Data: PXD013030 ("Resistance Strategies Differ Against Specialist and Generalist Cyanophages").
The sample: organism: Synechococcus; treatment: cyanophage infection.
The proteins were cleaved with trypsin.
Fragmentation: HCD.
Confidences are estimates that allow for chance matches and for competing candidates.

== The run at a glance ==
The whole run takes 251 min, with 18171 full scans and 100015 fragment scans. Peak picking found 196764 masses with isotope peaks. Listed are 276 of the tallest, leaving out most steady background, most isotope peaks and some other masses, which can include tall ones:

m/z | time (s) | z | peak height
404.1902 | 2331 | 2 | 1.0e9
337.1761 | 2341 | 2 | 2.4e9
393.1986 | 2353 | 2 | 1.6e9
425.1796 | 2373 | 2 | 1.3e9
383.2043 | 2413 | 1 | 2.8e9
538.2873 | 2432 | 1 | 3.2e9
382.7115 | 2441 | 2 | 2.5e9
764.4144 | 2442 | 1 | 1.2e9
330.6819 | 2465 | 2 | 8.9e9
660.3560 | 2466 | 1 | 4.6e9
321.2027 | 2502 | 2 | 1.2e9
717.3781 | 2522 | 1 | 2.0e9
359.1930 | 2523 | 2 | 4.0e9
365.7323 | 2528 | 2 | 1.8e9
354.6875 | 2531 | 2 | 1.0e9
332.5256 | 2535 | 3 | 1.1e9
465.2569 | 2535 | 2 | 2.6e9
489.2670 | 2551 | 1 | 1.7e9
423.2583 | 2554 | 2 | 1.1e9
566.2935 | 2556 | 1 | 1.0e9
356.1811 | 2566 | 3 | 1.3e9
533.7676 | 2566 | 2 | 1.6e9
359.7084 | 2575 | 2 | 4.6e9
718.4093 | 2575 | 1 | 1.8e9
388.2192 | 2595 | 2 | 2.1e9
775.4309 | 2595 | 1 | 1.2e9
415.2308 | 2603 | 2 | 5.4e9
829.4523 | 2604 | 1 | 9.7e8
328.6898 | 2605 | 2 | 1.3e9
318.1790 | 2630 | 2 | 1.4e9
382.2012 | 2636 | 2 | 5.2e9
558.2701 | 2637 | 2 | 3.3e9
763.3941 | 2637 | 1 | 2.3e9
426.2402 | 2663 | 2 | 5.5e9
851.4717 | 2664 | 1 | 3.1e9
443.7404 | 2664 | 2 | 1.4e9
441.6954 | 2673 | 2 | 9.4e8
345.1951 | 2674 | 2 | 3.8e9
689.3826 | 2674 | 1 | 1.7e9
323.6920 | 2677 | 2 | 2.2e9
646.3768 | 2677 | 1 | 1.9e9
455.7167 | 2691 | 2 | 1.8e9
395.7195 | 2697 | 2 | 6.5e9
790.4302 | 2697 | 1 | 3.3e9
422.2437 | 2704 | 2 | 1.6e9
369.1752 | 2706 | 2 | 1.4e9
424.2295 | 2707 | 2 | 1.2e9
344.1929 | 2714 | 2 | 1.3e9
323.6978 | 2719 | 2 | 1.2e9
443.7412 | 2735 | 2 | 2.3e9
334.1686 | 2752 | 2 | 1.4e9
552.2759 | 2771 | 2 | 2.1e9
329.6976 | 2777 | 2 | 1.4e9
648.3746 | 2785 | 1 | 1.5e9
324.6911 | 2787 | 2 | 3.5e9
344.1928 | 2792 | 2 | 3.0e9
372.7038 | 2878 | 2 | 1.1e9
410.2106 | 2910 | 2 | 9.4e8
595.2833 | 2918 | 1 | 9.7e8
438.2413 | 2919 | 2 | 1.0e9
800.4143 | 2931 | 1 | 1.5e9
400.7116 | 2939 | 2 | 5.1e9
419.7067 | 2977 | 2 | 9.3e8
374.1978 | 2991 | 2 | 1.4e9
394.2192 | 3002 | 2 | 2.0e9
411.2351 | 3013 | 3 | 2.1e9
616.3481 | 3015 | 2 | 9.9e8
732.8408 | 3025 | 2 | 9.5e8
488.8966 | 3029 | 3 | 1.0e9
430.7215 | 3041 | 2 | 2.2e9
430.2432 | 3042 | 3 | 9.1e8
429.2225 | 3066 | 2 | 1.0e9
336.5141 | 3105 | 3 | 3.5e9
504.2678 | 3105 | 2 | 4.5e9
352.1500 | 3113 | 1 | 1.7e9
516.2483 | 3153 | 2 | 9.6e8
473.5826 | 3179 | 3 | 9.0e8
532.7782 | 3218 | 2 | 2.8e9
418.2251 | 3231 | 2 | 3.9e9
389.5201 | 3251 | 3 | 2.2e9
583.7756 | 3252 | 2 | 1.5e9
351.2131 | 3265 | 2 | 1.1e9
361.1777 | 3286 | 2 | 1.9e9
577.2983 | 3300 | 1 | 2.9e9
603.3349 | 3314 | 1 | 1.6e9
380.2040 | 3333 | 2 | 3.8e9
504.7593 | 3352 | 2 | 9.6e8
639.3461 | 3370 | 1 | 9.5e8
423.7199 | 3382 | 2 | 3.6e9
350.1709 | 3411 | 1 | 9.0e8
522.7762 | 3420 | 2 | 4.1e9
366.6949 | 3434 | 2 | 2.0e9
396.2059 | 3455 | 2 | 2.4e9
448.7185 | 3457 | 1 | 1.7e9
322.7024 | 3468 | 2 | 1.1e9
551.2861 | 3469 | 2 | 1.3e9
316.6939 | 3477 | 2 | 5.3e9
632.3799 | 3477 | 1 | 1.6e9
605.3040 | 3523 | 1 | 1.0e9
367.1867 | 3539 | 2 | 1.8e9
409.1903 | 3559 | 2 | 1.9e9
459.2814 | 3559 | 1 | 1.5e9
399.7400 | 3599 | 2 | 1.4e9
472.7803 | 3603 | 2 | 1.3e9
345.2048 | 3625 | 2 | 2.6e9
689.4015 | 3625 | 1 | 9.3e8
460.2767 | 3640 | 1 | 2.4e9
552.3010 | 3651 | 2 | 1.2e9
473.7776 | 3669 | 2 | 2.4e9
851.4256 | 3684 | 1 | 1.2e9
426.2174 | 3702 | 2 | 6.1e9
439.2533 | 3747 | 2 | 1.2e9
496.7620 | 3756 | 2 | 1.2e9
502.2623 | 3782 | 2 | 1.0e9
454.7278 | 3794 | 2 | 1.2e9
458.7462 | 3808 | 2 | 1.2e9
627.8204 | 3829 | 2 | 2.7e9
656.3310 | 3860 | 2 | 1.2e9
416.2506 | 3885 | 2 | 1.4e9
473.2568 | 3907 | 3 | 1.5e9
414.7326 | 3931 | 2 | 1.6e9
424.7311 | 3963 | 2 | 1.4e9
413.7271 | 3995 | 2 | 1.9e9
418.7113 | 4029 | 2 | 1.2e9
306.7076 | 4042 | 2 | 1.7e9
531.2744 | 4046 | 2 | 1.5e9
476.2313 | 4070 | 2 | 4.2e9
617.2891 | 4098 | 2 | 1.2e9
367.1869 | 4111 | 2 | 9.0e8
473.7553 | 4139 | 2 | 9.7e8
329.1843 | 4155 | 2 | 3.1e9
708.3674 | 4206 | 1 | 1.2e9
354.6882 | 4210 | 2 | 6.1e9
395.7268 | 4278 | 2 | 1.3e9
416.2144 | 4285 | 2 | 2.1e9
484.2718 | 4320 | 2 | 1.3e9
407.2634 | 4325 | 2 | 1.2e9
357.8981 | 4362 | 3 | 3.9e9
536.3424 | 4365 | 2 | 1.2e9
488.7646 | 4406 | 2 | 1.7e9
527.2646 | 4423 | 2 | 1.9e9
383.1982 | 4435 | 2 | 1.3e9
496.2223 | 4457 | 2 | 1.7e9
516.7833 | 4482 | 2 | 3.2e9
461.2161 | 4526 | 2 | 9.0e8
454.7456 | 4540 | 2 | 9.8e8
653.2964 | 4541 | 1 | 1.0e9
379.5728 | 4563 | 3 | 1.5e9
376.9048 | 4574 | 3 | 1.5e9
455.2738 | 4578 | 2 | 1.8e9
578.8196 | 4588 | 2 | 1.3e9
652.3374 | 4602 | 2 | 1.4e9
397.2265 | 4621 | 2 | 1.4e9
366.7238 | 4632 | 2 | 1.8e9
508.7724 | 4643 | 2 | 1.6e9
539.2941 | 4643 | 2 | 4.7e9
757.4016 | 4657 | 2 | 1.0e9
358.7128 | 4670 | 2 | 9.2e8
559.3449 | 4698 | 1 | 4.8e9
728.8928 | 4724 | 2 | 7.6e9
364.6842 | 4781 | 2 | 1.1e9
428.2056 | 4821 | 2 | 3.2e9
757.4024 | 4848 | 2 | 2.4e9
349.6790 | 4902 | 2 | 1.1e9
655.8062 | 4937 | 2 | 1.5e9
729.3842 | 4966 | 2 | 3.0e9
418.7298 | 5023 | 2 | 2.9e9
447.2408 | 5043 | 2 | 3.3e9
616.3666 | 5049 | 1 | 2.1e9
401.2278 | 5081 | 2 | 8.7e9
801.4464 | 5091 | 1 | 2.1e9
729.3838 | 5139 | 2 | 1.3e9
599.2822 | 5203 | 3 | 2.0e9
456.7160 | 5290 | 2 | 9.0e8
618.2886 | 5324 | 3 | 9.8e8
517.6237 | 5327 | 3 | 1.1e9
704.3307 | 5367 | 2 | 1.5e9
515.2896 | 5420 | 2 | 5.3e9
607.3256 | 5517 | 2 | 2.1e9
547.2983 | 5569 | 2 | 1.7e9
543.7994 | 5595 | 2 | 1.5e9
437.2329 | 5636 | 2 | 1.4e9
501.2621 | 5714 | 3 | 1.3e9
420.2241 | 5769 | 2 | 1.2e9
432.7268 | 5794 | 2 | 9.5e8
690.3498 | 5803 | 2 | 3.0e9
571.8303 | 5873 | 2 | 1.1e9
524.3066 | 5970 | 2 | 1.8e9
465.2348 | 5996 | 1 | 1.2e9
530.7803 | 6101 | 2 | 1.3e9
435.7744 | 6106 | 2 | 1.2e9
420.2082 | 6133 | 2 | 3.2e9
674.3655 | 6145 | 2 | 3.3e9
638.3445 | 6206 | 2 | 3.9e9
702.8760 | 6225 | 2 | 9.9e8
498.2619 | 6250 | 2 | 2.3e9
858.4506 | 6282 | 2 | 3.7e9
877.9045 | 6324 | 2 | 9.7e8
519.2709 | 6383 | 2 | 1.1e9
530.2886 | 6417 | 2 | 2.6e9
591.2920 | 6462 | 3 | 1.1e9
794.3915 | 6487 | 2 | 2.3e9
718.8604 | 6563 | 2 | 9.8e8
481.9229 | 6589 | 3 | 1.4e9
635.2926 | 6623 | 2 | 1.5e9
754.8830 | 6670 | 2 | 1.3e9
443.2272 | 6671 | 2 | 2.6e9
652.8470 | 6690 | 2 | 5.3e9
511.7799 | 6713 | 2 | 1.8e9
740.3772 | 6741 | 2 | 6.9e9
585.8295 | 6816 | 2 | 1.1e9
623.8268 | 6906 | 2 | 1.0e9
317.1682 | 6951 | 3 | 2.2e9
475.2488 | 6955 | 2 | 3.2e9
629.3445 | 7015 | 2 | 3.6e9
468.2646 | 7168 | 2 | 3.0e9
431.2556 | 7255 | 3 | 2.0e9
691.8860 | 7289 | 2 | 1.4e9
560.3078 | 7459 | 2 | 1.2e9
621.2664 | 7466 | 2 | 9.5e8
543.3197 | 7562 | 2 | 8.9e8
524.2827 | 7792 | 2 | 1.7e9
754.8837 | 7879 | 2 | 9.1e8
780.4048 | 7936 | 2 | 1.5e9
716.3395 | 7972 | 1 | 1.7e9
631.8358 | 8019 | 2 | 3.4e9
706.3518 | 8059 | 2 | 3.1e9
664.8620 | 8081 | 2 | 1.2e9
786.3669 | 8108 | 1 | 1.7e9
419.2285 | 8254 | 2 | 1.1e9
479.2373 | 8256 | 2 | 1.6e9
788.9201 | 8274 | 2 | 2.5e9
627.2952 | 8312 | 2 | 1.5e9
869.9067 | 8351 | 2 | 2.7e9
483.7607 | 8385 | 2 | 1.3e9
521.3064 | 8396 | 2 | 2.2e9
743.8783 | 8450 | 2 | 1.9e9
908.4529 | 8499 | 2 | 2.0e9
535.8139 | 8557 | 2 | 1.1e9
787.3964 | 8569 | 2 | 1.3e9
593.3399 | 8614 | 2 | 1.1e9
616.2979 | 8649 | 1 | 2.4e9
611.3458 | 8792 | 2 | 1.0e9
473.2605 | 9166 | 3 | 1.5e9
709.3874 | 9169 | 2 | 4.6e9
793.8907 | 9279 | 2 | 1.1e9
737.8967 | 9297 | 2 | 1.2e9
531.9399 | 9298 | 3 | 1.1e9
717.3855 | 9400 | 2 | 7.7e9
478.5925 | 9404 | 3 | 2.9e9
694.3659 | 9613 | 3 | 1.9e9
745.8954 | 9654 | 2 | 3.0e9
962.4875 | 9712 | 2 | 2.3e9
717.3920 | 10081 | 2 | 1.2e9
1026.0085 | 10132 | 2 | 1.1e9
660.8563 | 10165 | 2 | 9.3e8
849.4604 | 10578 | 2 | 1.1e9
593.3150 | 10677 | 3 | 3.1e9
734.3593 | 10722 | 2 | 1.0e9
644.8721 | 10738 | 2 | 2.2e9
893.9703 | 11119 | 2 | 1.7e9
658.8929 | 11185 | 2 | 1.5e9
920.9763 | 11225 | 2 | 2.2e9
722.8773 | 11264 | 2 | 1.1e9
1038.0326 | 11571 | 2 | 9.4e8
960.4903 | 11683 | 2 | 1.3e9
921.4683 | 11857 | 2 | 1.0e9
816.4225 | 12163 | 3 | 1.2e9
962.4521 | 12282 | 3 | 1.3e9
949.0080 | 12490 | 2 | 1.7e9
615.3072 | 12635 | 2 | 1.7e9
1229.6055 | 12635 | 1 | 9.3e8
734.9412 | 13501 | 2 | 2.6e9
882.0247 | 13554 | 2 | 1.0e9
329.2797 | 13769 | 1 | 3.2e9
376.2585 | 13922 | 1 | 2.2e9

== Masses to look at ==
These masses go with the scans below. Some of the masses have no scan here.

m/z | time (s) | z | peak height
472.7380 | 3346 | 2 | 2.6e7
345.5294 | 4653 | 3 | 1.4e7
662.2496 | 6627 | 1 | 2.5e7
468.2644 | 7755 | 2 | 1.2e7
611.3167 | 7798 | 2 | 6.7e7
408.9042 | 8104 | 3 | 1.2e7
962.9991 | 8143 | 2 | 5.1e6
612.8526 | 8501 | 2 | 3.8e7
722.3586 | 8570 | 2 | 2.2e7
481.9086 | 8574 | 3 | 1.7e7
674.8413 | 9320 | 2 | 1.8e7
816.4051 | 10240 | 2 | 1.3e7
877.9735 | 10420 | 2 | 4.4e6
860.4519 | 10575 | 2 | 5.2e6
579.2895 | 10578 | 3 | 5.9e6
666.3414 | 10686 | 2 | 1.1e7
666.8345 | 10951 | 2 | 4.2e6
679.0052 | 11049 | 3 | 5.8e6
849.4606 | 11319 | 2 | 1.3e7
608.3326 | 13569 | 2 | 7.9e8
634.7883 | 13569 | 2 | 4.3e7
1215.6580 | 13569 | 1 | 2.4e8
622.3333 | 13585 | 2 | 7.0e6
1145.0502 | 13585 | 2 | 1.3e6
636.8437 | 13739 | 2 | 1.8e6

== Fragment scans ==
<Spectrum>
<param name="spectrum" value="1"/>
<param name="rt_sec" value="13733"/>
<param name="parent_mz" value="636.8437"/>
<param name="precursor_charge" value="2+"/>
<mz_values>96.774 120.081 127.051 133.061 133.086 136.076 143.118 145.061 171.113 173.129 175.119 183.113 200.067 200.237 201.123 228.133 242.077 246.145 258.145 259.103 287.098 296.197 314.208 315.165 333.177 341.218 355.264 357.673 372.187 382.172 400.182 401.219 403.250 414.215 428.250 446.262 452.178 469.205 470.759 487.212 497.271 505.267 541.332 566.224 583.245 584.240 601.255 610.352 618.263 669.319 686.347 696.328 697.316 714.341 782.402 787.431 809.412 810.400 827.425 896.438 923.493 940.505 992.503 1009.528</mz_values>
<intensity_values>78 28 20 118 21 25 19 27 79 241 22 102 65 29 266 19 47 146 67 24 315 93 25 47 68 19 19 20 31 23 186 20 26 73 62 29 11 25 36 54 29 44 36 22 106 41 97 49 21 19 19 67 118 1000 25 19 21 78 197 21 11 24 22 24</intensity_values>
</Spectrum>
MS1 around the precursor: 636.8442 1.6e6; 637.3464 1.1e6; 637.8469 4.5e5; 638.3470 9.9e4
Matches: {"[+57.0215]-DNLSNLLLSLGG": "35%", "D[+57.0215]NLSNLLLSLGG": "30%"}
Same sequence; the site is what is uncertain.
Peak annotations for the first candidate: 133.061 [y2], 143.118 [internal LG-CO], 145.061 [a1], 171.113 [internal LG], 173.129 [internal LS-CO], 183.113 [internal LS-H2O], 201.123 [internal LS], 228.133 [y3-H2O], 246.145 [y3], 258.145 [internal SLG], 259.103 [a2], 287.098 [b2], 296.197 [internal LLS-H2O], 314.208 [internal LLS], 315.165 [y4-H2O], 333.177 [y4], 341.218 [internal NLL], 372.187 [a3], 382.172 [b3-H2O], 400.182 [b3], 428.250 [y5-H2O], 446.262 [y5], 469.205 [b4-H2O], 487.212 [b4], 541.332 [y6-H2O], 583.245 [b5-H2O], 601.255 [b5], 686.347 [a6], 696.328 [b6-H2O], 697.316 [b6-NH3], 714.341 [b6], 809.412 [b7-H2O], 810.400 [b7-NH3], 827.425 [b7], 940.505 [b8], 1009.528 [b9-H2O]

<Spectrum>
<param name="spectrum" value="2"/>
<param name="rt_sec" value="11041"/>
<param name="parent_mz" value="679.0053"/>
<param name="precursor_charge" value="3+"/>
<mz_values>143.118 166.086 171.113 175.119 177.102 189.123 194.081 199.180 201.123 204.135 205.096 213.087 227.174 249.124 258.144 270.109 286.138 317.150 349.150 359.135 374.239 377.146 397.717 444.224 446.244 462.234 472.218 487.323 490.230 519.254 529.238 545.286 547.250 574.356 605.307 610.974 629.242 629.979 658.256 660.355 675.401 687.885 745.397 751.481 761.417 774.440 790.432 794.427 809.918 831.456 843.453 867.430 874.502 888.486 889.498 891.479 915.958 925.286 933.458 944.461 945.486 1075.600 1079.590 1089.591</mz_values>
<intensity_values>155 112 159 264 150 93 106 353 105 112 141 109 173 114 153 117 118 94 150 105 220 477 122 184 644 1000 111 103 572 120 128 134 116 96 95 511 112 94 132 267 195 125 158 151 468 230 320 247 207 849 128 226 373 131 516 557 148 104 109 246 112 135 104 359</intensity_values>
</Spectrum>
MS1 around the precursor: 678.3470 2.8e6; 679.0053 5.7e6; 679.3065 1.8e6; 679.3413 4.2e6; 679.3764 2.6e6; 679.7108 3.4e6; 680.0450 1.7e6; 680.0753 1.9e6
Matches: {"FGPDEDTAISQLTDELKR": "99%"}
Peak annotations: 175.119 [y1], 177.102 [a2], 205.096 [b2], 270.109 [internal GPD], 610.974 [y16+++], 629.242 [internal PDEDTA], 629.979 [y17+++], 687.885 [y12++], 745.397 [y13++], 761.417 [y6], 809.918 [y14++], 867.430 [y15++], 874.502 [y7], 915.958 [y16++], 944.461 [y17++], 1089.591 [y9]

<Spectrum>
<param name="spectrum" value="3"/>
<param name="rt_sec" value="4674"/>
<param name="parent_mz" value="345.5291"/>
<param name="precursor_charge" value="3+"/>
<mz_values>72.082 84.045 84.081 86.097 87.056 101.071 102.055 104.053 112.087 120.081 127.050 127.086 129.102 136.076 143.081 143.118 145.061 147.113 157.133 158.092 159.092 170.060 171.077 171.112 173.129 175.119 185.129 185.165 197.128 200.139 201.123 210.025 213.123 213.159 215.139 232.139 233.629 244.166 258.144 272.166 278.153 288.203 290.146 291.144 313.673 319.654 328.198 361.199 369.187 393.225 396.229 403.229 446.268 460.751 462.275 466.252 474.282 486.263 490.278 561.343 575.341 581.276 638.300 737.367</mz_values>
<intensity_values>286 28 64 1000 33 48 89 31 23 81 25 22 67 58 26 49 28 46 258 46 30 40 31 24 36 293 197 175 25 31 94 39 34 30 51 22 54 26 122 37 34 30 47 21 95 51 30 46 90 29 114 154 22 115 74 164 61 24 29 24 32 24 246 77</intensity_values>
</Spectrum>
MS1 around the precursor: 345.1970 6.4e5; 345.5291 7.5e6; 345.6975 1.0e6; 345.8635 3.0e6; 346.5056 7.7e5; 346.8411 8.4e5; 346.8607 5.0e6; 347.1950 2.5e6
Matches: {"LALVGDGPHR": "99%"}
Peak annotations: 72.082 [V immonium], 86.097 [L/I immonium], 112.087 [R-NH3 immonium], 157.133 [a2], 158.092 [y1-NH3], 175.119 [y1], 185.129 [b2], 185.165 [internal LV-CO], 213.159 [internal LV], 233.629 [y4++], 291.144 [y5++], 319.654 [y6++], 369.187 [y7++], 466.252 [y4], 581.276 [y5], 638.300 [y6], 737.367 [y7]

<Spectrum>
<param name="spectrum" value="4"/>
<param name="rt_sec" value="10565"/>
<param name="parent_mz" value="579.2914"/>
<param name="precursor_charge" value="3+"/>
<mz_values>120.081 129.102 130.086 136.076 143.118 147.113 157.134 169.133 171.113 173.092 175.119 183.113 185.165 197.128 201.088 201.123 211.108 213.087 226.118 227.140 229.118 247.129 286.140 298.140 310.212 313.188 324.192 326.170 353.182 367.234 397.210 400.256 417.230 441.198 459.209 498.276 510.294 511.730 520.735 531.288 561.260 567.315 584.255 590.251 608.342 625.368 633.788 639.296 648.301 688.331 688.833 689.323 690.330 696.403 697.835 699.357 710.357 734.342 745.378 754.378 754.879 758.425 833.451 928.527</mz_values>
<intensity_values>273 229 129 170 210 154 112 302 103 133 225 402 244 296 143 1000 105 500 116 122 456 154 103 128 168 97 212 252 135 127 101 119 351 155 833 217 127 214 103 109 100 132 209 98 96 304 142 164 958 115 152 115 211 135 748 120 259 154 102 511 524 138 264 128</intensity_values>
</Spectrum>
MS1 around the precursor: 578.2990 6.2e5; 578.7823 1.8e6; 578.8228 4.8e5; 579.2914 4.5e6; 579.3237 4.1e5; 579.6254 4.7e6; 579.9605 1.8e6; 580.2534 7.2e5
Matches: {"EVLVGIEFDAPQGPVK with a calcium ion in place of two protons (+37.947 Da) (unlocalised)": "40%"}
Peak annotations: 120.081 [F immonium], 129.102 [y1-H2O], 130.086 [y1-NH3], 147.113 [y1], 201.123 [a2], 211.108 [b2-H2O], 229.118 [b2], 313.188 [y6++], 324.192 [b3-H2O], 400.256 [y4], 608.342 [y6-NH3], 625.368 [y6], 639.296 [y12-H2O++], 648.301 [y12++], 688.833 [y13-H2O++], 689.323 [y13-NH3++], 696.403 [y7], 697.835 [y13++], 745.378 [y14-H2O++], 754.378 [y14++], 754.879 [y14++ 13C]

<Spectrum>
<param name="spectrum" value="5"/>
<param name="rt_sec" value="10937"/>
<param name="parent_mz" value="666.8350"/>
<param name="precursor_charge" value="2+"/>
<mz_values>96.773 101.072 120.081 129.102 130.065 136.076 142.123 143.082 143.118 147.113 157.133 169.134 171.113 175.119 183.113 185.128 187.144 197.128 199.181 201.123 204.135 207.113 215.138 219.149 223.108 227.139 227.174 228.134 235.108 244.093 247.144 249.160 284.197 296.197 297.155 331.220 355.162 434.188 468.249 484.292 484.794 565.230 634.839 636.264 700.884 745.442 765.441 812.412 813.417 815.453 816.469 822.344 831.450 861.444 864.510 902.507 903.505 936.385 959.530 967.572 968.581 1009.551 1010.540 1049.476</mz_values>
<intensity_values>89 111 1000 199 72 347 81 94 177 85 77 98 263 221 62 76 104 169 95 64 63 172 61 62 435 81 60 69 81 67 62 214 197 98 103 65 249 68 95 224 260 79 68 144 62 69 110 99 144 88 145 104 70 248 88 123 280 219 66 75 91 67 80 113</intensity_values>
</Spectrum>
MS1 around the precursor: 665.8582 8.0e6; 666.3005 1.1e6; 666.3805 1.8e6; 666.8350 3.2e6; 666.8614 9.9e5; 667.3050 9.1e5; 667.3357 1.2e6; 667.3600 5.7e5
Matches: {"VALLNWAMDN[+0.9840]GK": "95%"}
Peak annotations: 129.102 [y1-H2O], 143.118 [a2], 147.113 [y1], 171.113 [b2], 204.135 [y2], 284.197 [b3], 434.188 [y4], 565.230 [y5], 636.264 [y6], 822.344 [y7], 936.385 [y8], 1049.476 [y9]

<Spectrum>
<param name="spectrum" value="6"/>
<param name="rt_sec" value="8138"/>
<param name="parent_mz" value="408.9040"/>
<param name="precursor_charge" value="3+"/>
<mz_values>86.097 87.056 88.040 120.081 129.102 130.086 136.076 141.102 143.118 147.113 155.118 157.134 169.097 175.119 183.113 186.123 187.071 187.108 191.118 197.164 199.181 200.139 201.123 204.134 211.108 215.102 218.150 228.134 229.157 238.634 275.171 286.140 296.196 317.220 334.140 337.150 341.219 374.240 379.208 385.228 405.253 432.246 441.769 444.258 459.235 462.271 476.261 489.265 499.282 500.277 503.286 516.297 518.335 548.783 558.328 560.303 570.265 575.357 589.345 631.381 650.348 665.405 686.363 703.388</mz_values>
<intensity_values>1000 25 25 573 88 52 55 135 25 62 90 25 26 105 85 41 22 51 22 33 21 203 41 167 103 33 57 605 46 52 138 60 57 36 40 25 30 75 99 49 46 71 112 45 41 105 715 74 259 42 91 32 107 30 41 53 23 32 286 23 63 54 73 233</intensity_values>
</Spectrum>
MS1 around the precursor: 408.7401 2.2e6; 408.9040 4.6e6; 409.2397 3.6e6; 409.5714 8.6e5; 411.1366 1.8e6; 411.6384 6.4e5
Matches: {"[+57.0215]-KYLLFADVAK": "50%", "K[+57.0215]YLLFADVAK": "25%"}
Same sequence; the site is what is uncertain.
Peak annotations for the first candidate: 86.097 [L/I immonium], 88.040 [D immonium], 120.081 [F immonium], 129.102 [y1-H2O], 130.086 [y1-NH3], 136.076 [Y immonium], 147.113 [y1], 186.123 [b1], 200.139 [y2-H2O], 201.123 [y2-NH3], 218.150 [y2], 286.140 [internal ADV], 317.220 [y3], 334.140 [internal FAD], 432.246 [y4], 444.258 [b3-H2O], 462.271 [b3], 503.286 [y5], 558.328 [b4-NH3], 575.357 [b4], 650.348 [y6]

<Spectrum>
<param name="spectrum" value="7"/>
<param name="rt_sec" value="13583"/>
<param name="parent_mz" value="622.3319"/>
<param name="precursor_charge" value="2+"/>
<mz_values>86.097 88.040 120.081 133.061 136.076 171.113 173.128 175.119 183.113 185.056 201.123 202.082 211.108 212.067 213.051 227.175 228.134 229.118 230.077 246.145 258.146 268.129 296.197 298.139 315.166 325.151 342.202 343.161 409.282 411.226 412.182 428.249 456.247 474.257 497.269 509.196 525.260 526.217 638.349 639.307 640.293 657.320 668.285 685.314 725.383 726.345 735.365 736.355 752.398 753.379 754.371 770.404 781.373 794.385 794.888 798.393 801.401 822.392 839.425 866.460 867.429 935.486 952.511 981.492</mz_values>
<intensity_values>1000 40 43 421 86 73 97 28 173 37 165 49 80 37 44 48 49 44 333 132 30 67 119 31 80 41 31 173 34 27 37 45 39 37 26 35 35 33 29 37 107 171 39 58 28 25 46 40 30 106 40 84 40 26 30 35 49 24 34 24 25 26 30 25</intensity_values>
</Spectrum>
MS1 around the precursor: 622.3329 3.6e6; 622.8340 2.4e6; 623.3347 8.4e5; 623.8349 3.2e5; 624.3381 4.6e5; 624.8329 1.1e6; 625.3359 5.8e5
Matches: {"DNLSNLLLS[+27.9949]LGG": "85%"}
Peak annotations: 86.097 [L/I immonium], 88.040 [a1], 133.061 [y2], 171.113 [internal LG], 173.128 [internal LS-CO], 183.113 [internal LS-H2O], 201.123 [internal LS], 202.082 [a2], 211.108 [internal LS[+27.9949]-H2O], 212.067 [b2-H2O], 213.051 [b2-NH3], 227.175 [internal LL], 228.134 [y3-H2O], 229.118 [internal LS[+27.9949]], 230.077 [b2], 246.145 [y3], 315.166 [a3], 325.151 [b3-H2O], 342.202 [internal LLS[+27.9949]], 343.161 [b3], 412.182 [b4-H2O], 428.249 [internal LSNL], 456.247 [y5-H2O], 474.257 [y5], 639.307 [b6-H2O], 640.293 [b6-NH3], 657.320 [b6], 752.398 [b7-H2O], 753.379 [b7-NH3], 770.404 [b7], 866.460 [b8-NH3], 981.492 [b9-NH3]

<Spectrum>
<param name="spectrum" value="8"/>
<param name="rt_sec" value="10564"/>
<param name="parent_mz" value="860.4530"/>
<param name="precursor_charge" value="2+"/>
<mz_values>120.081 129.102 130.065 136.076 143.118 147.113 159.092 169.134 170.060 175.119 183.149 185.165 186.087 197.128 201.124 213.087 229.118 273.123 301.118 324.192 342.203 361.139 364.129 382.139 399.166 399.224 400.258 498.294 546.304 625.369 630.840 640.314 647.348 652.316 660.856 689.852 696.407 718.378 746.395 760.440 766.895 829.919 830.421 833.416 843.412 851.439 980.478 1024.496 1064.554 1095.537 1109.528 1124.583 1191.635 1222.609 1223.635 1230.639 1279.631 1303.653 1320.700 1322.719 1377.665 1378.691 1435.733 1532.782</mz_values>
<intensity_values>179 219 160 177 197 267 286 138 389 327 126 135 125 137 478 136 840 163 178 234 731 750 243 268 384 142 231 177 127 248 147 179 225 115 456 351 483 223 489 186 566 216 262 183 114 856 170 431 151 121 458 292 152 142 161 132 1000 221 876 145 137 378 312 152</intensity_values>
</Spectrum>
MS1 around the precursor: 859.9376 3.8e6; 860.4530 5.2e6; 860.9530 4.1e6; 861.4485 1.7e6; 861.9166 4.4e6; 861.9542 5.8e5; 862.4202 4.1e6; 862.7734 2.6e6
Matches: {"EVLVGIEFDAPQGPVK with a sodium ion in place of a proton (+21.982 Da) (unlocalised)": "90%"}
Peak annotations: 120.081 [F immonium], 129.102 [y1-H2O], 147.113 [y1], 169.134 [internal PV-CO], 186.087 [internal QG], 197.128 [internal PV], 201.124 [a2], 229.118 [b2], 324.192 [b3-H2O], 342.203 [b3], 399.224 [internal VGIE], 400.258 [y4], 498.294 [b5], 625.369 [y6], 640.314 [y12++], 689.852 [y13++], 696.407 [y7], 746.395 [y14++], 833.416 [y8], 851.439 [p-H2O++], 980.478 [y9], 1024.496 [b9], 1095.537 [b10], 1109.528 [y10], 1222.609 [y11], 1279.631 [y12], 1377.665 [b13], 1378.691 [y13]

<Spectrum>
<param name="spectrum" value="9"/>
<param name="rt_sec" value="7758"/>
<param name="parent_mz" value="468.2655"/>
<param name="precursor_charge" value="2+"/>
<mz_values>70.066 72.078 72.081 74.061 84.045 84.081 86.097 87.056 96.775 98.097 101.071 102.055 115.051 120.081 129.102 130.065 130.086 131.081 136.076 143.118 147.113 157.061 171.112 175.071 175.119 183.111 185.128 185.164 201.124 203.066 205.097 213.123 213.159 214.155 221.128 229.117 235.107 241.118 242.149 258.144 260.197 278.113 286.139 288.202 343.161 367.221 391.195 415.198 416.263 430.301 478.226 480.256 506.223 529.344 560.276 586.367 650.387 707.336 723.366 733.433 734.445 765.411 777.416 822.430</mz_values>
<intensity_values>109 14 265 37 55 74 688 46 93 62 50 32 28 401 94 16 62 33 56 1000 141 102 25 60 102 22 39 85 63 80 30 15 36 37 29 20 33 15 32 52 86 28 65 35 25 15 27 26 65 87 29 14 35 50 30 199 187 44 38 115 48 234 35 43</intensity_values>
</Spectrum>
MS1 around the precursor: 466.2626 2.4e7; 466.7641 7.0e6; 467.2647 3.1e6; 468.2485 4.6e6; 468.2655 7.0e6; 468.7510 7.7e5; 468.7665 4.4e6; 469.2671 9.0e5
Matches: {"[+57.0215]-LDGYGLLK": "85%"}
Peak annotations: 84.081 [K-NH3 immonium], 86.097 [L/I immonium], 129.102 [y1-H2O], 130.086 [y1-NH3], 136.076 [Y immonium], 143.118 [a1], 147.113 [y1], 171.112 [b1], 258.144 [a2], 260.197 [y2], 278.113 [internal GYG], 286.139 [b2], 343.161 [b3], 391.195 [internal GYGL], 430.301 [y4], 478.226 [a4], 506.223 [b4], 650.387 [y6], 765.411 [y7]

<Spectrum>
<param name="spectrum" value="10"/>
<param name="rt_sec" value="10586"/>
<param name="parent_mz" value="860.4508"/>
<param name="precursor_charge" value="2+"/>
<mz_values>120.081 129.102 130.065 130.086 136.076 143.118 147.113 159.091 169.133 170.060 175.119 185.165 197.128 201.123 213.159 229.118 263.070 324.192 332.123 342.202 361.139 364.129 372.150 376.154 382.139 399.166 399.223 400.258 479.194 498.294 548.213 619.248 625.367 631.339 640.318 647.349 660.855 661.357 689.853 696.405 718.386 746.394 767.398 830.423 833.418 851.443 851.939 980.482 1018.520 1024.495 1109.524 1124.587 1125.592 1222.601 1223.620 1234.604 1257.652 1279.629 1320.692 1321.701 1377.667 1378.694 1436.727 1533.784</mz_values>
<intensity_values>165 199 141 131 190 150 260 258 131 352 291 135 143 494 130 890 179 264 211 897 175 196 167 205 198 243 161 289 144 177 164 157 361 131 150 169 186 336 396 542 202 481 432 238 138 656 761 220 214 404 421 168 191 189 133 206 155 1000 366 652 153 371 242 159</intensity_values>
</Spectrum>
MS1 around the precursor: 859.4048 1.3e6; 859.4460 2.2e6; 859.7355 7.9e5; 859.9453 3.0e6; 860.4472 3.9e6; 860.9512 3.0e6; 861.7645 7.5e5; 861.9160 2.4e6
Matches: unidentified

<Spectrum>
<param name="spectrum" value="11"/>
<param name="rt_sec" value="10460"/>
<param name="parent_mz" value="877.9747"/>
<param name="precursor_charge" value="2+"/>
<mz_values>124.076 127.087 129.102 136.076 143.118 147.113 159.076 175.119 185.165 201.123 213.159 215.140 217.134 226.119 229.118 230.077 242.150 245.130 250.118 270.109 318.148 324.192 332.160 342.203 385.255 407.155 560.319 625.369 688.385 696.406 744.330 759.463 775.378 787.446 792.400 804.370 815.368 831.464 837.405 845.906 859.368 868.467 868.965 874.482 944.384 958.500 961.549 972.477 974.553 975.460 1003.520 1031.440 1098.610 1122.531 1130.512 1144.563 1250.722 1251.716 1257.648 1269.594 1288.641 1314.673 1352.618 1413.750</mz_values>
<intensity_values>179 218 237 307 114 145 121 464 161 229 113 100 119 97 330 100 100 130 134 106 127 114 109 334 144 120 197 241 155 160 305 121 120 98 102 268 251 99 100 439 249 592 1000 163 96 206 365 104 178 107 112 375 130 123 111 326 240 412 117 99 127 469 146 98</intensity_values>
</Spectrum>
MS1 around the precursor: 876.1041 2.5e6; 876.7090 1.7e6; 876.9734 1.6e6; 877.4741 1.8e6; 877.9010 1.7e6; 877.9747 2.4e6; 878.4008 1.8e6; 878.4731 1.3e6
Compared with scan 8, the neutral mass is about 35.04 Da heavier. The peaks in common include scan 8's b2, b3, y1, y6 and y7. Shifted by that mass: scan 8's y10 to 1144.563, y11 to 1257.648, y12 to 1314.673, y13 to 1413.750.
Matches: {"EVLVGIE[+57.0215]FDAPQGPVK": "60%", "EVLVGIEFD[+57.0215]APQGPVK": "10%"}
Same sequence; the site is what is uncertain.
Peak annotations for the first candidate: 129.102 [y1-H2O], 147.113 [y1], 201.123 [a2], 229.118 [b2], 324.192 [b3-H2O], 342.203 [b3], 625.369 [y6], 696.406 [y7], 868.965 [p-H2O++], 958.500 [y9], 1144.563 [y10], 1257.648 [y11], 1314.673 [y12], 1413.750 [y13]

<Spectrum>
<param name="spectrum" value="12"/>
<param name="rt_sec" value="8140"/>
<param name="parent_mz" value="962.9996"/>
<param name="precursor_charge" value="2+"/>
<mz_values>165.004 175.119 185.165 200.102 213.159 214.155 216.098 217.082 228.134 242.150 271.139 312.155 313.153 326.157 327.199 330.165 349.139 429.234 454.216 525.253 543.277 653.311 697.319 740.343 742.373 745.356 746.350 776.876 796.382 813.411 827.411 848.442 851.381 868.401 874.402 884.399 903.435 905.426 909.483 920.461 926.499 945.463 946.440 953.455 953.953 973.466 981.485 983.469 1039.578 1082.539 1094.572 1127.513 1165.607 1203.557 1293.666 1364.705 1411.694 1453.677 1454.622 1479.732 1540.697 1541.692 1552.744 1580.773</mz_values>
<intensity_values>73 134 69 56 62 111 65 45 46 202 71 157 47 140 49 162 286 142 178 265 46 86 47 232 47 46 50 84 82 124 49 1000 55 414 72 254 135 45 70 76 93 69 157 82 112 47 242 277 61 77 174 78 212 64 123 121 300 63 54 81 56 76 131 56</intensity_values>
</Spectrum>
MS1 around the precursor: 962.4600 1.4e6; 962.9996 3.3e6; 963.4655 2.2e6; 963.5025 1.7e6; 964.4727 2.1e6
Matches: {"VAAISALGDQIQKSDDHR with an M+1 precursor": "50%"}
Peak annotations: 175.119 [y1], 214.155 [a3], 242.150 [b3], 776.876 [y14-NH3++], 926.499 [b10], 1039.578 [b11], 1411.694 [y12], 1552.744 [y14-NH3]

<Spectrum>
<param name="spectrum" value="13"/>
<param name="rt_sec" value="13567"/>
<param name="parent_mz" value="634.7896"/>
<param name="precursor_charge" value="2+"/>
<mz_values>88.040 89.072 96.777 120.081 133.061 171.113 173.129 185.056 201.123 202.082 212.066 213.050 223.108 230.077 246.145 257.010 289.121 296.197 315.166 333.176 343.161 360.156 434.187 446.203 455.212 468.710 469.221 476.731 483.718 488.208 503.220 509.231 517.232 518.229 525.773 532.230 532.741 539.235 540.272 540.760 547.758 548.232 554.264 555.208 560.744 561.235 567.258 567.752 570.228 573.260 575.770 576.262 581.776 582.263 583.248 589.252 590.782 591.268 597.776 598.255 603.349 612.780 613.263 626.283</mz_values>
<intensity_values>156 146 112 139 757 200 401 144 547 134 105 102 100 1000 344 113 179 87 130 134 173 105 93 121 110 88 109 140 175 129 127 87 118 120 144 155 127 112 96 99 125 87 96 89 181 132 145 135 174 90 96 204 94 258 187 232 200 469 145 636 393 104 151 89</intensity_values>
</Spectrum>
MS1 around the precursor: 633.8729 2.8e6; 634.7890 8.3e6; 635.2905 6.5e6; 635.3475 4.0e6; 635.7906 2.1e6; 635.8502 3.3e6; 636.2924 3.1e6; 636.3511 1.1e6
Matches: no peptide assigned

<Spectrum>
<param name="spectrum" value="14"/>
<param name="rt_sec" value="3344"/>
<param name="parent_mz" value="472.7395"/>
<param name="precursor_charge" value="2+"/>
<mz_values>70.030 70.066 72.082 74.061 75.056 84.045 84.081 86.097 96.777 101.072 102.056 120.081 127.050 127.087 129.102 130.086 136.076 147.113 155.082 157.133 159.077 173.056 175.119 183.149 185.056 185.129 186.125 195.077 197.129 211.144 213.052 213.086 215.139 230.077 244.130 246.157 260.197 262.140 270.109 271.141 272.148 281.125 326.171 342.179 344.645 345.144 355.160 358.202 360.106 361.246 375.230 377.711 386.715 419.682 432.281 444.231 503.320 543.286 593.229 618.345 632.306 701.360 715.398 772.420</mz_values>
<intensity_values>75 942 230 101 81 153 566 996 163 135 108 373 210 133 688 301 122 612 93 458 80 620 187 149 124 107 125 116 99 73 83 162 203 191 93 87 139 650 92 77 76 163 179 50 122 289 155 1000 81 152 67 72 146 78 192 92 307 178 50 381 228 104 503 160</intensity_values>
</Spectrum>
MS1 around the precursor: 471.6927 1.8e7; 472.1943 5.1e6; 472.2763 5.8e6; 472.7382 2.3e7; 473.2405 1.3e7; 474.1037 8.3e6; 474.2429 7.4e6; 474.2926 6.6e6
Matches: {"GN[+0.9840]GPDAATIK": "95%"}
Peak annotations: 70.066 [P immonium], 74.061 [T immonium], 84.081 [K-NH3 immonium], 86.097 [L/I immonium], 127.087 [internal GP-CO], 129.102 [y1-H2O], 130.086 [y1-NH3], 147.113 [y1], 155.082 [internal GP], 173.056 [b2], 197.129 [internal TI-H2O], 213.052 [b3-NH3], 213.086 [internal PD], 215.139 [internal TI], 230.077 [b3], 244.130 [internal AAT], 260.197 [y2], 270.109 [internal N[+0.9840]GP], 355.160 [internal PDAA], 358.202 [y7++], 361.246 [y3], 377.711 [y8-H2O++], 386.715 [y8++], 432.281 [y4], 444.231 [y9++], 503.320 [y5], 618.345 [y6], 715.398 [y7], 772.420 [y8]

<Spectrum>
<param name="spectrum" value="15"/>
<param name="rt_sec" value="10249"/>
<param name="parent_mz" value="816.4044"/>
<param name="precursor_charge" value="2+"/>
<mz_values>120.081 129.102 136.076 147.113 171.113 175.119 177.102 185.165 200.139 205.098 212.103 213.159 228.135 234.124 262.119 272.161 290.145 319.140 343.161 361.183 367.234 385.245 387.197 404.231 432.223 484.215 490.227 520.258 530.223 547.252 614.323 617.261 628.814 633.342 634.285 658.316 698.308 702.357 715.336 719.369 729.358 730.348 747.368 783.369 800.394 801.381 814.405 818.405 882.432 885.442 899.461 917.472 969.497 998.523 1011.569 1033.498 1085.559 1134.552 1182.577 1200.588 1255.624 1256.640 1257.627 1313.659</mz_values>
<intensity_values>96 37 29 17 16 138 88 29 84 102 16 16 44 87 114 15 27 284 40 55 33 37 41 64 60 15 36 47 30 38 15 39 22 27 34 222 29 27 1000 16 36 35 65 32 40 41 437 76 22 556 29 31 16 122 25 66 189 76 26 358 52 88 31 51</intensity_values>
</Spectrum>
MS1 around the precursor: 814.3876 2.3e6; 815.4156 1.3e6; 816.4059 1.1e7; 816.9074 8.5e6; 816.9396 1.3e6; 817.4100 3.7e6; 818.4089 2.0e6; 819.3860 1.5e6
Matches: {"GFNIDSLAVGPAEADR": "99%"}
Peak annotations: 120.081 [F immonium], 171.113 [internal AV], 175.119 [y1], 177.102 [a2], 200.139 [internal NI-CO], 205.098 [b2], 228.135 [internal NI], 234.124 [internal FN-CO], 262.119 [internal FN], 272.161 [internal SLA], 290.145 [y2], 319.140 [b3], 343.161 [internal NID], 361.183 [y3], 404.231 [a4], 432.223 [b4], 490.227 [y4], 530.223 [b5-NH3], 547.252 [b5], 617.261 [b6-NH3], 634.285 [b6], 658.316 [y6], 698.308 [y7-NH3], 715.336 [y7], 719.369 [a7], 729.358 [b7-H2O], 747.368 [b7], 800.394 [b8-H2O], 801.381 [b8-NH3], 814.405 [y8], 818.405 [b8], 885.442 [y9], 899.461 [b9-H2O], 917.472 [b9], 998.523 [y10], 1085.559 [y11], 1182.577 [y12-H2O], 1200.588 [y12], 1313.659 [y13]

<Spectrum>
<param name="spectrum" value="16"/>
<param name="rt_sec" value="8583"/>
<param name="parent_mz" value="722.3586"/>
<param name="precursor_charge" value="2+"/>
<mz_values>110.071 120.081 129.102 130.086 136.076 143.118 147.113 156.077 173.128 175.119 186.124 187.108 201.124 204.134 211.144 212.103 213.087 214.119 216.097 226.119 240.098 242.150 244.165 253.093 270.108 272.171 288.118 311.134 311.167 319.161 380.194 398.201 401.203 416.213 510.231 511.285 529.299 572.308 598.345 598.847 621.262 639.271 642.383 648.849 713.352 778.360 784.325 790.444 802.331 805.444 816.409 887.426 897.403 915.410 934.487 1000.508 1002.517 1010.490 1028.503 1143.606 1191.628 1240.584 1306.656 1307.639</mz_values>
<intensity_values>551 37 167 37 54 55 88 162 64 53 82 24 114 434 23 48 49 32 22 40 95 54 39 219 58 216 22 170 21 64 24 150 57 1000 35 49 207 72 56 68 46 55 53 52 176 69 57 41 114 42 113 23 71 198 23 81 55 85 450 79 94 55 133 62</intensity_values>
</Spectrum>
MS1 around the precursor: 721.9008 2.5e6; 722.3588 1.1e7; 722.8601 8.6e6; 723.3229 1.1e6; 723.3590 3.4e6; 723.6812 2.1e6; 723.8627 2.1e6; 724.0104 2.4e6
Matches: {"HN[+0.9840]GSLEYLLPDGK": "99%"}
Peak annotations: 110.071 [H immonium], 129.102 [y1-H2O], 130.086 [y1-NH3], 136.076 [Y immonium], 147.113 [y1], 173.128 [internal SL-CO], 186.124 [y2-H2O], 187.108 [y2-NH3], 201.124 [internal SL], 204.134 [y2], 211.144 [internal LP], 213.087 [internal PD], 253.093 [b2], 270.108 [internal PDG], 311.134 [b6-H2O++], 319.161 [y3], 398.201 [y4-H2O], 416.213 [y4], 510.231 [b5], 511.285 [y5-H2O], 529.299 [y5], 621.262 [b6-H2O], 639.271 [b6], 642.383 [y6], 713.352 [p-H2O++], 784.325 [b7-H2O], 802.331 [b7], 805.444 [y7], 897.403 [b8-H2O], 934.487 [y8], 1000.508 [a9], 1010.490 [b9-H2O], 1028.503 [b9], 1191.628 [y11], 1240.584 [b11], 1306.656 [y12]

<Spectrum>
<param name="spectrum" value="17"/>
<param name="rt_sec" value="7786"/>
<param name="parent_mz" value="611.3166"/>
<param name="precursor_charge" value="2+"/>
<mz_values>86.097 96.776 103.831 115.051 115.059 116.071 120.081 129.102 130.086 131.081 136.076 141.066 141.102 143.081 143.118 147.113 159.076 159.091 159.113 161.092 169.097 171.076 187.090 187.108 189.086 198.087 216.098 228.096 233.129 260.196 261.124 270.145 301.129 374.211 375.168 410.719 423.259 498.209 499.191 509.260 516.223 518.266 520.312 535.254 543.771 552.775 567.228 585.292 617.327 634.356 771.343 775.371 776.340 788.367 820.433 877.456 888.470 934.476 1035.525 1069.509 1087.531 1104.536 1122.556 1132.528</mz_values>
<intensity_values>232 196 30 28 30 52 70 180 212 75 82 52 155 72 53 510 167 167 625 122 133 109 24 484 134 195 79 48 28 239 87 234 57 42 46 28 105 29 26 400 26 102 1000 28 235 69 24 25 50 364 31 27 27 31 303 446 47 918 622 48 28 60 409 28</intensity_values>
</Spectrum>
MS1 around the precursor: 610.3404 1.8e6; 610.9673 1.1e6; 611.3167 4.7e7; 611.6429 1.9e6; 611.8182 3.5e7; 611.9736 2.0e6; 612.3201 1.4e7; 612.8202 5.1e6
Matches: {"VSTGGWNPYLK": "99%"}
Peak annotations: 86.097 [L/I immonium], 115.051 [internal GG], 129.102 [y1-H2O], 130.086 [y1-NH3], 131.081 [internal TG-CO], 136.076 [Y immonium], 141.066 [internal TG-H2O], 147.113 [y1], 159.076 [internal TG], 159.091 [W immonium], 159.113 [a2], 161.092 [internal ST-CO], 169.097 [b2-H2O], 171.076 [internal ST-H2O], 187.108 [b2], 189.086 [internal ST], 198.087 [internal TGG-H2O], 216.098 [internal TGG], 233.129 [internal PY-CO], 260.196 [y2], 261.124 [internal PY], 270.145 [b3-H2O], 301.129 [internal WN], 375.168 [internal NPY], 410.719 [y6++], 423.259 [y3], 509.260 [y9-H2O++], 518.266 [y9++], 520.312 [y4], 552.775 [y10-H2O++], 617.327 [y5-NH3], 634.356 [y5], 820.433 [y6], 877.456 [y7], 934.476 [y8], 1035.525 [y9], 1104.536 [y10-H2O], 1122.556 [y10]

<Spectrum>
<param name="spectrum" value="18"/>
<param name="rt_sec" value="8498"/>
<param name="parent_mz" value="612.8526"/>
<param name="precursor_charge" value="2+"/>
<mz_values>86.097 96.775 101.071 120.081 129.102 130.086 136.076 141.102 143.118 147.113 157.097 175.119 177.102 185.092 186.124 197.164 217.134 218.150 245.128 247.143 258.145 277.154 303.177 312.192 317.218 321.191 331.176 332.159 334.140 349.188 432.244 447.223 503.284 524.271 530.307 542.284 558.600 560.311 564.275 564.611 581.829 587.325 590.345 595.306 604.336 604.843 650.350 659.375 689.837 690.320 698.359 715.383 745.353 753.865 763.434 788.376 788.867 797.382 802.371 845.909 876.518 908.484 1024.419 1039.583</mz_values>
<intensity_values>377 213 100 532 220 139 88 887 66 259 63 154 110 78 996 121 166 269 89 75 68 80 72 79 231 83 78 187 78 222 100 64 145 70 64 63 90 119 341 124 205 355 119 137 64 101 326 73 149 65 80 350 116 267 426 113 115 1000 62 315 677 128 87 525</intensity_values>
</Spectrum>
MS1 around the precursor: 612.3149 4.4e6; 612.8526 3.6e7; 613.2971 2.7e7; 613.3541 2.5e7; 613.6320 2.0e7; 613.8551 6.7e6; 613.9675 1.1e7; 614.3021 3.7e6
Matches: {"[+57.0215]-KYLLFADVAK": "80%", "K[+57.0215]YLLFADVAK": "5%"}
Same sequence; the site is what is uncertain.
Peak annotations for the first candidate: 86.097 [L/I immonium], 120.081 [F immonium], 129.102 [y1-H2O], 130.086 [y1-NH3], 136.076 [Y immonium], 147.113 [y1], 186.124 [b1], 218.150 [y2], 277.154 [internal YL], 317.218 [y3], 321.191 [a2], 331.176 [b2-H2O], 332.159 [b2-NH3], 334.140 [internal FAD], 349.188 [b2], 432.244 [y4], 447.223 [internal LFAD], 503.284 [y5], 604.336 [p-NH3++], 650.350 [y6], 763.434 [y7], 876.518 [y8], 908.484 [b7], 1039.583 [y9]

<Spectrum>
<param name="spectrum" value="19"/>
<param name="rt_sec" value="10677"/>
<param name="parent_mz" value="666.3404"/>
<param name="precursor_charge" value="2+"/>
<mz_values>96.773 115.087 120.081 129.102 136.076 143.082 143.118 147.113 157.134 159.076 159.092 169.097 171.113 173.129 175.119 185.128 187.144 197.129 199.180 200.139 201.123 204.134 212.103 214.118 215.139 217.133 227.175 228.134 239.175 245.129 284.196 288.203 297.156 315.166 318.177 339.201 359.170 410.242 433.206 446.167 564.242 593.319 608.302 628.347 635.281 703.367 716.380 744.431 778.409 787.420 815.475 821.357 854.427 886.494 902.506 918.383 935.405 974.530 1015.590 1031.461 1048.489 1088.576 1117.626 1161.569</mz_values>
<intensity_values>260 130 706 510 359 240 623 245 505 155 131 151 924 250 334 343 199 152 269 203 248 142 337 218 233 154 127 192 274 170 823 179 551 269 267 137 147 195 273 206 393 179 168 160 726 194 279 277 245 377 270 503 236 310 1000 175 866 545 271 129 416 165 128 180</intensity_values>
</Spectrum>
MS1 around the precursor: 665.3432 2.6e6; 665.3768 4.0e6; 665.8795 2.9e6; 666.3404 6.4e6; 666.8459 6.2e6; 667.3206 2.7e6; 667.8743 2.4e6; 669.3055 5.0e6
Against scan 5, the neutral mass is about 0.99 Da lighter. Recurring here: scan 5's b2, b3, y1 and y2. Moved by the same mass: scan 5's y4 to 433.206, y5 to 564.242, y6 to 635.281, y7 to 821.357, y8 to 935.405.
Matches: {"VALLNWAMDNGK": "99%"}
Peak annotations: 129.102 [y1-H2O], 143.118 [a2], 147.113 [y1], 159.092 [W immonium], 171.113 [b2], 204.134 [y2], 284.196 [b3], 318.177 [y3], 433.206 [y4], 564.242 [y5], 608.302 [y11-NH3++], 635.281 [y6], 821.357 [y7], 918.383 [y8-NH3], 935.405 [y8], 1031.461 [y9-NH3], 1048.489 [y9], 1161.569 [y10]
Likely co-fragmented peptide: AAATISANASAIIR/2 at m/z 665.38, with 143.082 [b2], 175.119 [y1], 214.118 [b3], 288.203 [y2], 315.166 [b4], 744.431 [y7], 815.475 [y8], 902.506 [y9], 1015.590 [y10]

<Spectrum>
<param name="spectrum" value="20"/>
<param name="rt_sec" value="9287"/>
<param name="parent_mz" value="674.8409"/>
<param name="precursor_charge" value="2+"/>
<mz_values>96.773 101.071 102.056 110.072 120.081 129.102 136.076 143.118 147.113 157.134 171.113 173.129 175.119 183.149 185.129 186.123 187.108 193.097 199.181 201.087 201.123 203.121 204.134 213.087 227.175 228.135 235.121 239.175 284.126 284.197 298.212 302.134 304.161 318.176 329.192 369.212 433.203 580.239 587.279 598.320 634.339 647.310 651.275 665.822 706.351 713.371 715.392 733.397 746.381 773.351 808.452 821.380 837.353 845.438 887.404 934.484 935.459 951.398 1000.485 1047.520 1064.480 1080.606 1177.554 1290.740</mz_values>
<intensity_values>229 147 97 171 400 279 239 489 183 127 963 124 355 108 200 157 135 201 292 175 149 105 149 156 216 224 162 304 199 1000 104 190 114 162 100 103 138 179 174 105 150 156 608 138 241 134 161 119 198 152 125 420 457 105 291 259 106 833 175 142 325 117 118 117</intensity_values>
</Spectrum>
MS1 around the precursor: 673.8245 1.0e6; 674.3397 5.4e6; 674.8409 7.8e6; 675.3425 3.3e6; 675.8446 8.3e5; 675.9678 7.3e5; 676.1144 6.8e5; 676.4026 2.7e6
Matches: {"VALLNWAM[+15.9949]DNGK with an M+1 precursor": "99%"}
Peak annotations: 129.102 [y1-H2O], 143.118 [a2], 147.113 [y1], 171.113 [b2], 186.123 [y2-H2O], 187.108 [y2-NH3], 204.134 [y2], 284.197 [b3], 298.212 [internal ALL], 318.176 [y3], 433.203 [y4], 580.239 [y5], 587.279 [y6-CH4SO], 651.275 [y6], 665.822 [p-NH3++], 773.351 [y7-CH4SO], 837.353 [y7], 887.404 [y8-CH4SO], 951.398 [y8], 1000.485 [y9-CH4SO], 1064.480 [y9], 1177.554 [y10]

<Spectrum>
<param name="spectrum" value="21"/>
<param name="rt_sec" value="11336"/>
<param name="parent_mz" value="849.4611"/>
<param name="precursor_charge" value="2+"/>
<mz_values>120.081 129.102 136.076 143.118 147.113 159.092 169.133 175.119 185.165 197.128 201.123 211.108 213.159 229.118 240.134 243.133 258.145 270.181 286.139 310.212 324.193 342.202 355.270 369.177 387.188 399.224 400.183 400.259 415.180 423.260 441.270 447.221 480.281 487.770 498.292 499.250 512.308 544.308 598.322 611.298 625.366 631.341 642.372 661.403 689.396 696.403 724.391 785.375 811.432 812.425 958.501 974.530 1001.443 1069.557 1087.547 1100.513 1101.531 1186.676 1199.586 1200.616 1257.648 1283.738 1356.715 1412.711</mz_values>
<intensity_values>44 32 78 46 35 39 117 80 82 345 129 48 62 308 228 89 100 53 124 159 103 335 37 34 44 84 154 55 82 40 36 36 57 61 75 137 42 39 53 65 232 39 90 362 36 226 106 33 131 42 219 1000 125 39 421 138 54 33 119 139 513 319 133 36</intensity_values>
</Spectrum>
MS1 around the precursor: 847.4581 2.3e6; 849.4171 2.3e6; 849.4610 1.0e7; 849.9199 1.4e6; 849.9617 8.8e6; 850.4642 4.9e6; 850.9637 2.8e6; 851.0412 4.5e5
Compared with scan 8, this peptide measures about 21.98 Da lighter. Shared peaks include scan 8's b2, b3, b5, y1, y4, y6 and y7. Shifted by that mass: that scan's y8 to 811.432, y9 to 958.501, y10 to 1087.547, y11 to 1200.616, y12 to 1257.648.
Matches: {"EVLVGIEFDAPQGPVK": "99%"}
Peak annotations: 120.081 [F immonium], 129.102 [y1-H2O], 147.113 [y1], 201.123 [a2], 211.108 [b2-H2O], 229.118 [b2], 270.181 [internal LVG], 324.193 [b3-H2O], 342.202 [b3], 399.224 [internal VGIE], 400.259 [y4], 423.260 [b4-H2O], 441.270 [b4], 447.221 [internal GIEF], 480.281 [b5-H2O], 498.292 [b5], 625.366 [y6], 696.403 [y7], 811.432 [y8], 958.501 [y9], 1087.547 [y10], 1200.616 [y11], 1257.648 [y12], 1356.715 [y13]

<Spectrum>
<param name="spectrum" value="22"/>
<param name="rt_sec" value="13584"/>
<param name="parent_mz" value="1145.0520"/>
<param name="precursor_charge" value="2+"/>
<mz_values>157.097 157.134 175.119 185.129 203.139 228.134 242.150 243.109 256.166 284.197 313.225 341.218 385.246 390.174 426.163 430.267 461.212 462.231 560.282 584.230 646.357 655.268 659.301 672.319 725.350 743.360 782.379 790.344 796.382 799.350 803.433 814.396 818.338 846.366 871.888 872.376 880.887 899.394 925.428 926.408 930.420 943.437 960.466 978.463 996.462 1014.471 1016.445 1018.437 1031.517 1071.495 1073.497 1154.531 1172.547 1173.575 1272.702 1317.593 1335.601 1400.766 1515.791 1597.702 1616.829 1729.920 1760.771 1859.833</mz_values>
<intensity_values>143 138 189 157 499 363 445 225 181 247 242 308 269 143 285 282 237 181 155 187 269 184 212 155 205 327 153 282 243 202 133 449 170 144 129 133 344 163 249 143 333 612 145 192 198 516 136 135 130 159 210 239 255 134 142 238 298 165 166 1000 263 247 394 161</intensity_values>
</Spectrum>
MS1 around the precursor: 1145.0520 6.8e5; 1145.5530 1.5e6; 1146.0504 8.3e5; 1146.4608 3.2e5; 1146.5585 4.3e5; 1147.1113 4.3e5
Matches: {"GLLTGDDAAEAGTYFDYVVGALA": "99%"}
Peak annotations: 157.097 [internal VG], 185.129 [y2-H2O], 203.139 [y2], 228.134 [internal VGA], 242.150 [internal GAL], 256.166 [y3-H2O], 284.197 [b3], 341.218 [internal VGAL], 385.246 [b4], 426.163 [internal YFD], 430.267 [y5], 672.319 [b7], 725.350 [b8-H2O], 743.360 [b8], 796.382 [b9-H2O], 814.396 [b9], 925.428 [b10-H2O], 943.437 [b10], 996.462 [b11-H2O], 1014.471 [b11], 1071.495 [b12], 1154.531 [b13-H2O], 1172.547 [b13], 1317.593 [b14-H2O], 1335.601 [b14], 1597.702 [b16], 1760.771 [b17], 1859.833 [b18]

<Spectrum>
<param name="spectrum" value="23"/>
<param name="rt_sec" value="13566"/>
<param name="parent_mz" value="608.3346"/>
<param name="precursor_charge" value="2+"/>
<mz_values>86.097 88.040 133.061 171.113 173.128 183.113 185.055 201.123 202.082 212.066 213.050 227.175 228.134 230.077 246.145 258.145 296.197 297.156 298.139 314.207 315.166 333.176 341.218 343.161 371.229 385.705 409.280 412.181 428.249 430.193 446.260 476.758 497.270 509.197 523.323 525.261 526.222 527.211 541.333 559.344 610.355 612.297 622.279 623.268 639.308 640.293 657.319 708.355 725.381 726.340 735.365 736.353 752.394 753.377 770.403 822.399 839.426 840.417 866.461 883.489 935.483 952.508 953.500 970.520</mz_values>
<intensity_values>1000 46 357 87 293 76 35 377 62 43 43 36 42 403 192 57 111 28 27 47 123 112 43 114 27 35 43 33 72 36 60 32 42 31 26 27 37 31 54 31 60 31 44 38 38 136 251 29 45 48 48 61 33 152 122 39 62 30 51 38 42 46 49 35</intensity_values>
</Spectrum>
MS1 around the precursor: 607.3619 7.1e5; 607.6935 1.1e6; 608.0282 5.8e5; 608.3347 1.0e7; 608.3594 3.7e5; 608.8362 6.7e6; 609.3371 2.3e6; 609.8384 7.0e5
Against scan 7, this peptide measures about 27.99 Da lighter. The peaks in common include scan 7's b2, b3, b6, b7, y2 and y3. Moved by the same mass: that scan's y5 to 446.260.
Matches: {"DNLSNLLLSLGG": "99%"}
Peak annotations: 86.097 [L/I immonium], 88.040 [a1], 133.061 [y2], 171.113 [internal LG], 173.128 [internal LS-CO], 183.113 [internal LS-H2O], 201.123 [internal LS], 202.082 [a2], 212.066 [b2-H2O], 213.050 [b2-NH3], 227.175 [internal LL], 228.134 [y3-H2O], 230.077 [b2], 246.145 [y3], 258.145 [internal SLG], 296.197 [internal LLS-H2O], 314.207 [internal LLS], 315.166 [a3], 333.176 [y4], 341.218 [internal NLL], 343.161 [b3], 371.229 [internal LSLG], 412.181 [b4-H2O], 428.249 [y5-H2O], 430.193 [b4], 446.260 [y5], 526.222 [b5-H2O], 527.211 [b5-NH3], 541.333 [y6-H2O], 559.344 [y6], 639.308 [b6-H2O], 640.293 [b6-NH3], 657.319 [b6], 752.394 [b7-H2O], 753.377 [b7-NH3], 770.403 [b7], 866.461 [b8-NH3], 883.489 [b8], 952.508 [b9-H2O], 953.500 [b9-NH3], 970.520 [b9]

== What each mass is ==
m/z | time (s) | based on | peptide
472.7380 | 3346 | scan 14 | GN[+0.9840]GPDAATIK
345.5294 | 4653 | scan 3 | LALVGDGPHR
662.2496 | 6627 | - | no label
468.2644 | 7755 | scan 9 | [+57.0215]-LDGYGLLK
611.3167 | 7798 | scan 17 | VSTGGWNPYLK
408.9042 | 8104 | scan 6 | [+57.0215]-KYLLFADVAK (uncertain)
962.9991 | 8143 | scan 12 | VAAISALGDQIQKSDDHR with an M+1 precursor (uncertain)
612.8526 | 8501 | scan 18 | [+57.0215]-KYLLFADVAK (site uncertain)
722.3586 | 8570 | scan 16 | HN[+0.9840]GSLEYLLPDGK
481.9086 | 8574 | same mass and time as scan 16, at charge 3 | HN[+0.9840]GSLEYLLPDGK
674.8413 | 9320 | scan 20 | VALLNWAM[+15.9949]DNGK with an M+1 precursor
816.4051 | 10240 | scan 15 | GFNIDSLAVGPAEADR
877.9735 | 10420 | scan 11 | EVLVGIE[+57.0215]FDAPQGPVK (uncertain)
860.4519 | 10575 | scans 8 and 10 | EVLVGIEFDAPQGPVK with a sodium ion in place of a proton (+21.982 Da) (unlocalised)
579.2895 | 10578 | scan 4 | EVLVGIEFDAPQGPVK + a calcium ion in place of two protons (+37.947 Da) (site open) (only a guess)
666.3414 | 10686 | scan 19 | VALLNWAMDNGK
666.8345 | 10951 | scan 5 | VALLNWAMDN[+0.9840]GK
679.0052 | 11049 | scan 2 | FGPDEDTAISQLTDELKR
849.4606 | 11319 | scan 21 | EVLVGIEFDAPQGPVK
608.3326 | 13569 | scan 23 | DNLSNLLLSLGG
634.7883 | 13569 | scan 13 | no label
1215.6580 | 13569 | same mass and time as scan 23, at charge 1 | DNLSNLLLSLGG
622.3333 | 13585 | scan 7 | DNLSNLLLS[+27.9949]LGG
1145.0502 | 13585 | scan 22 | GLLTGDDAAEAGTYFDYVVGALA
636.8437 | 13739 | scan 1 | [+57.0215]-DNLSNLLLSLGG (only a guess)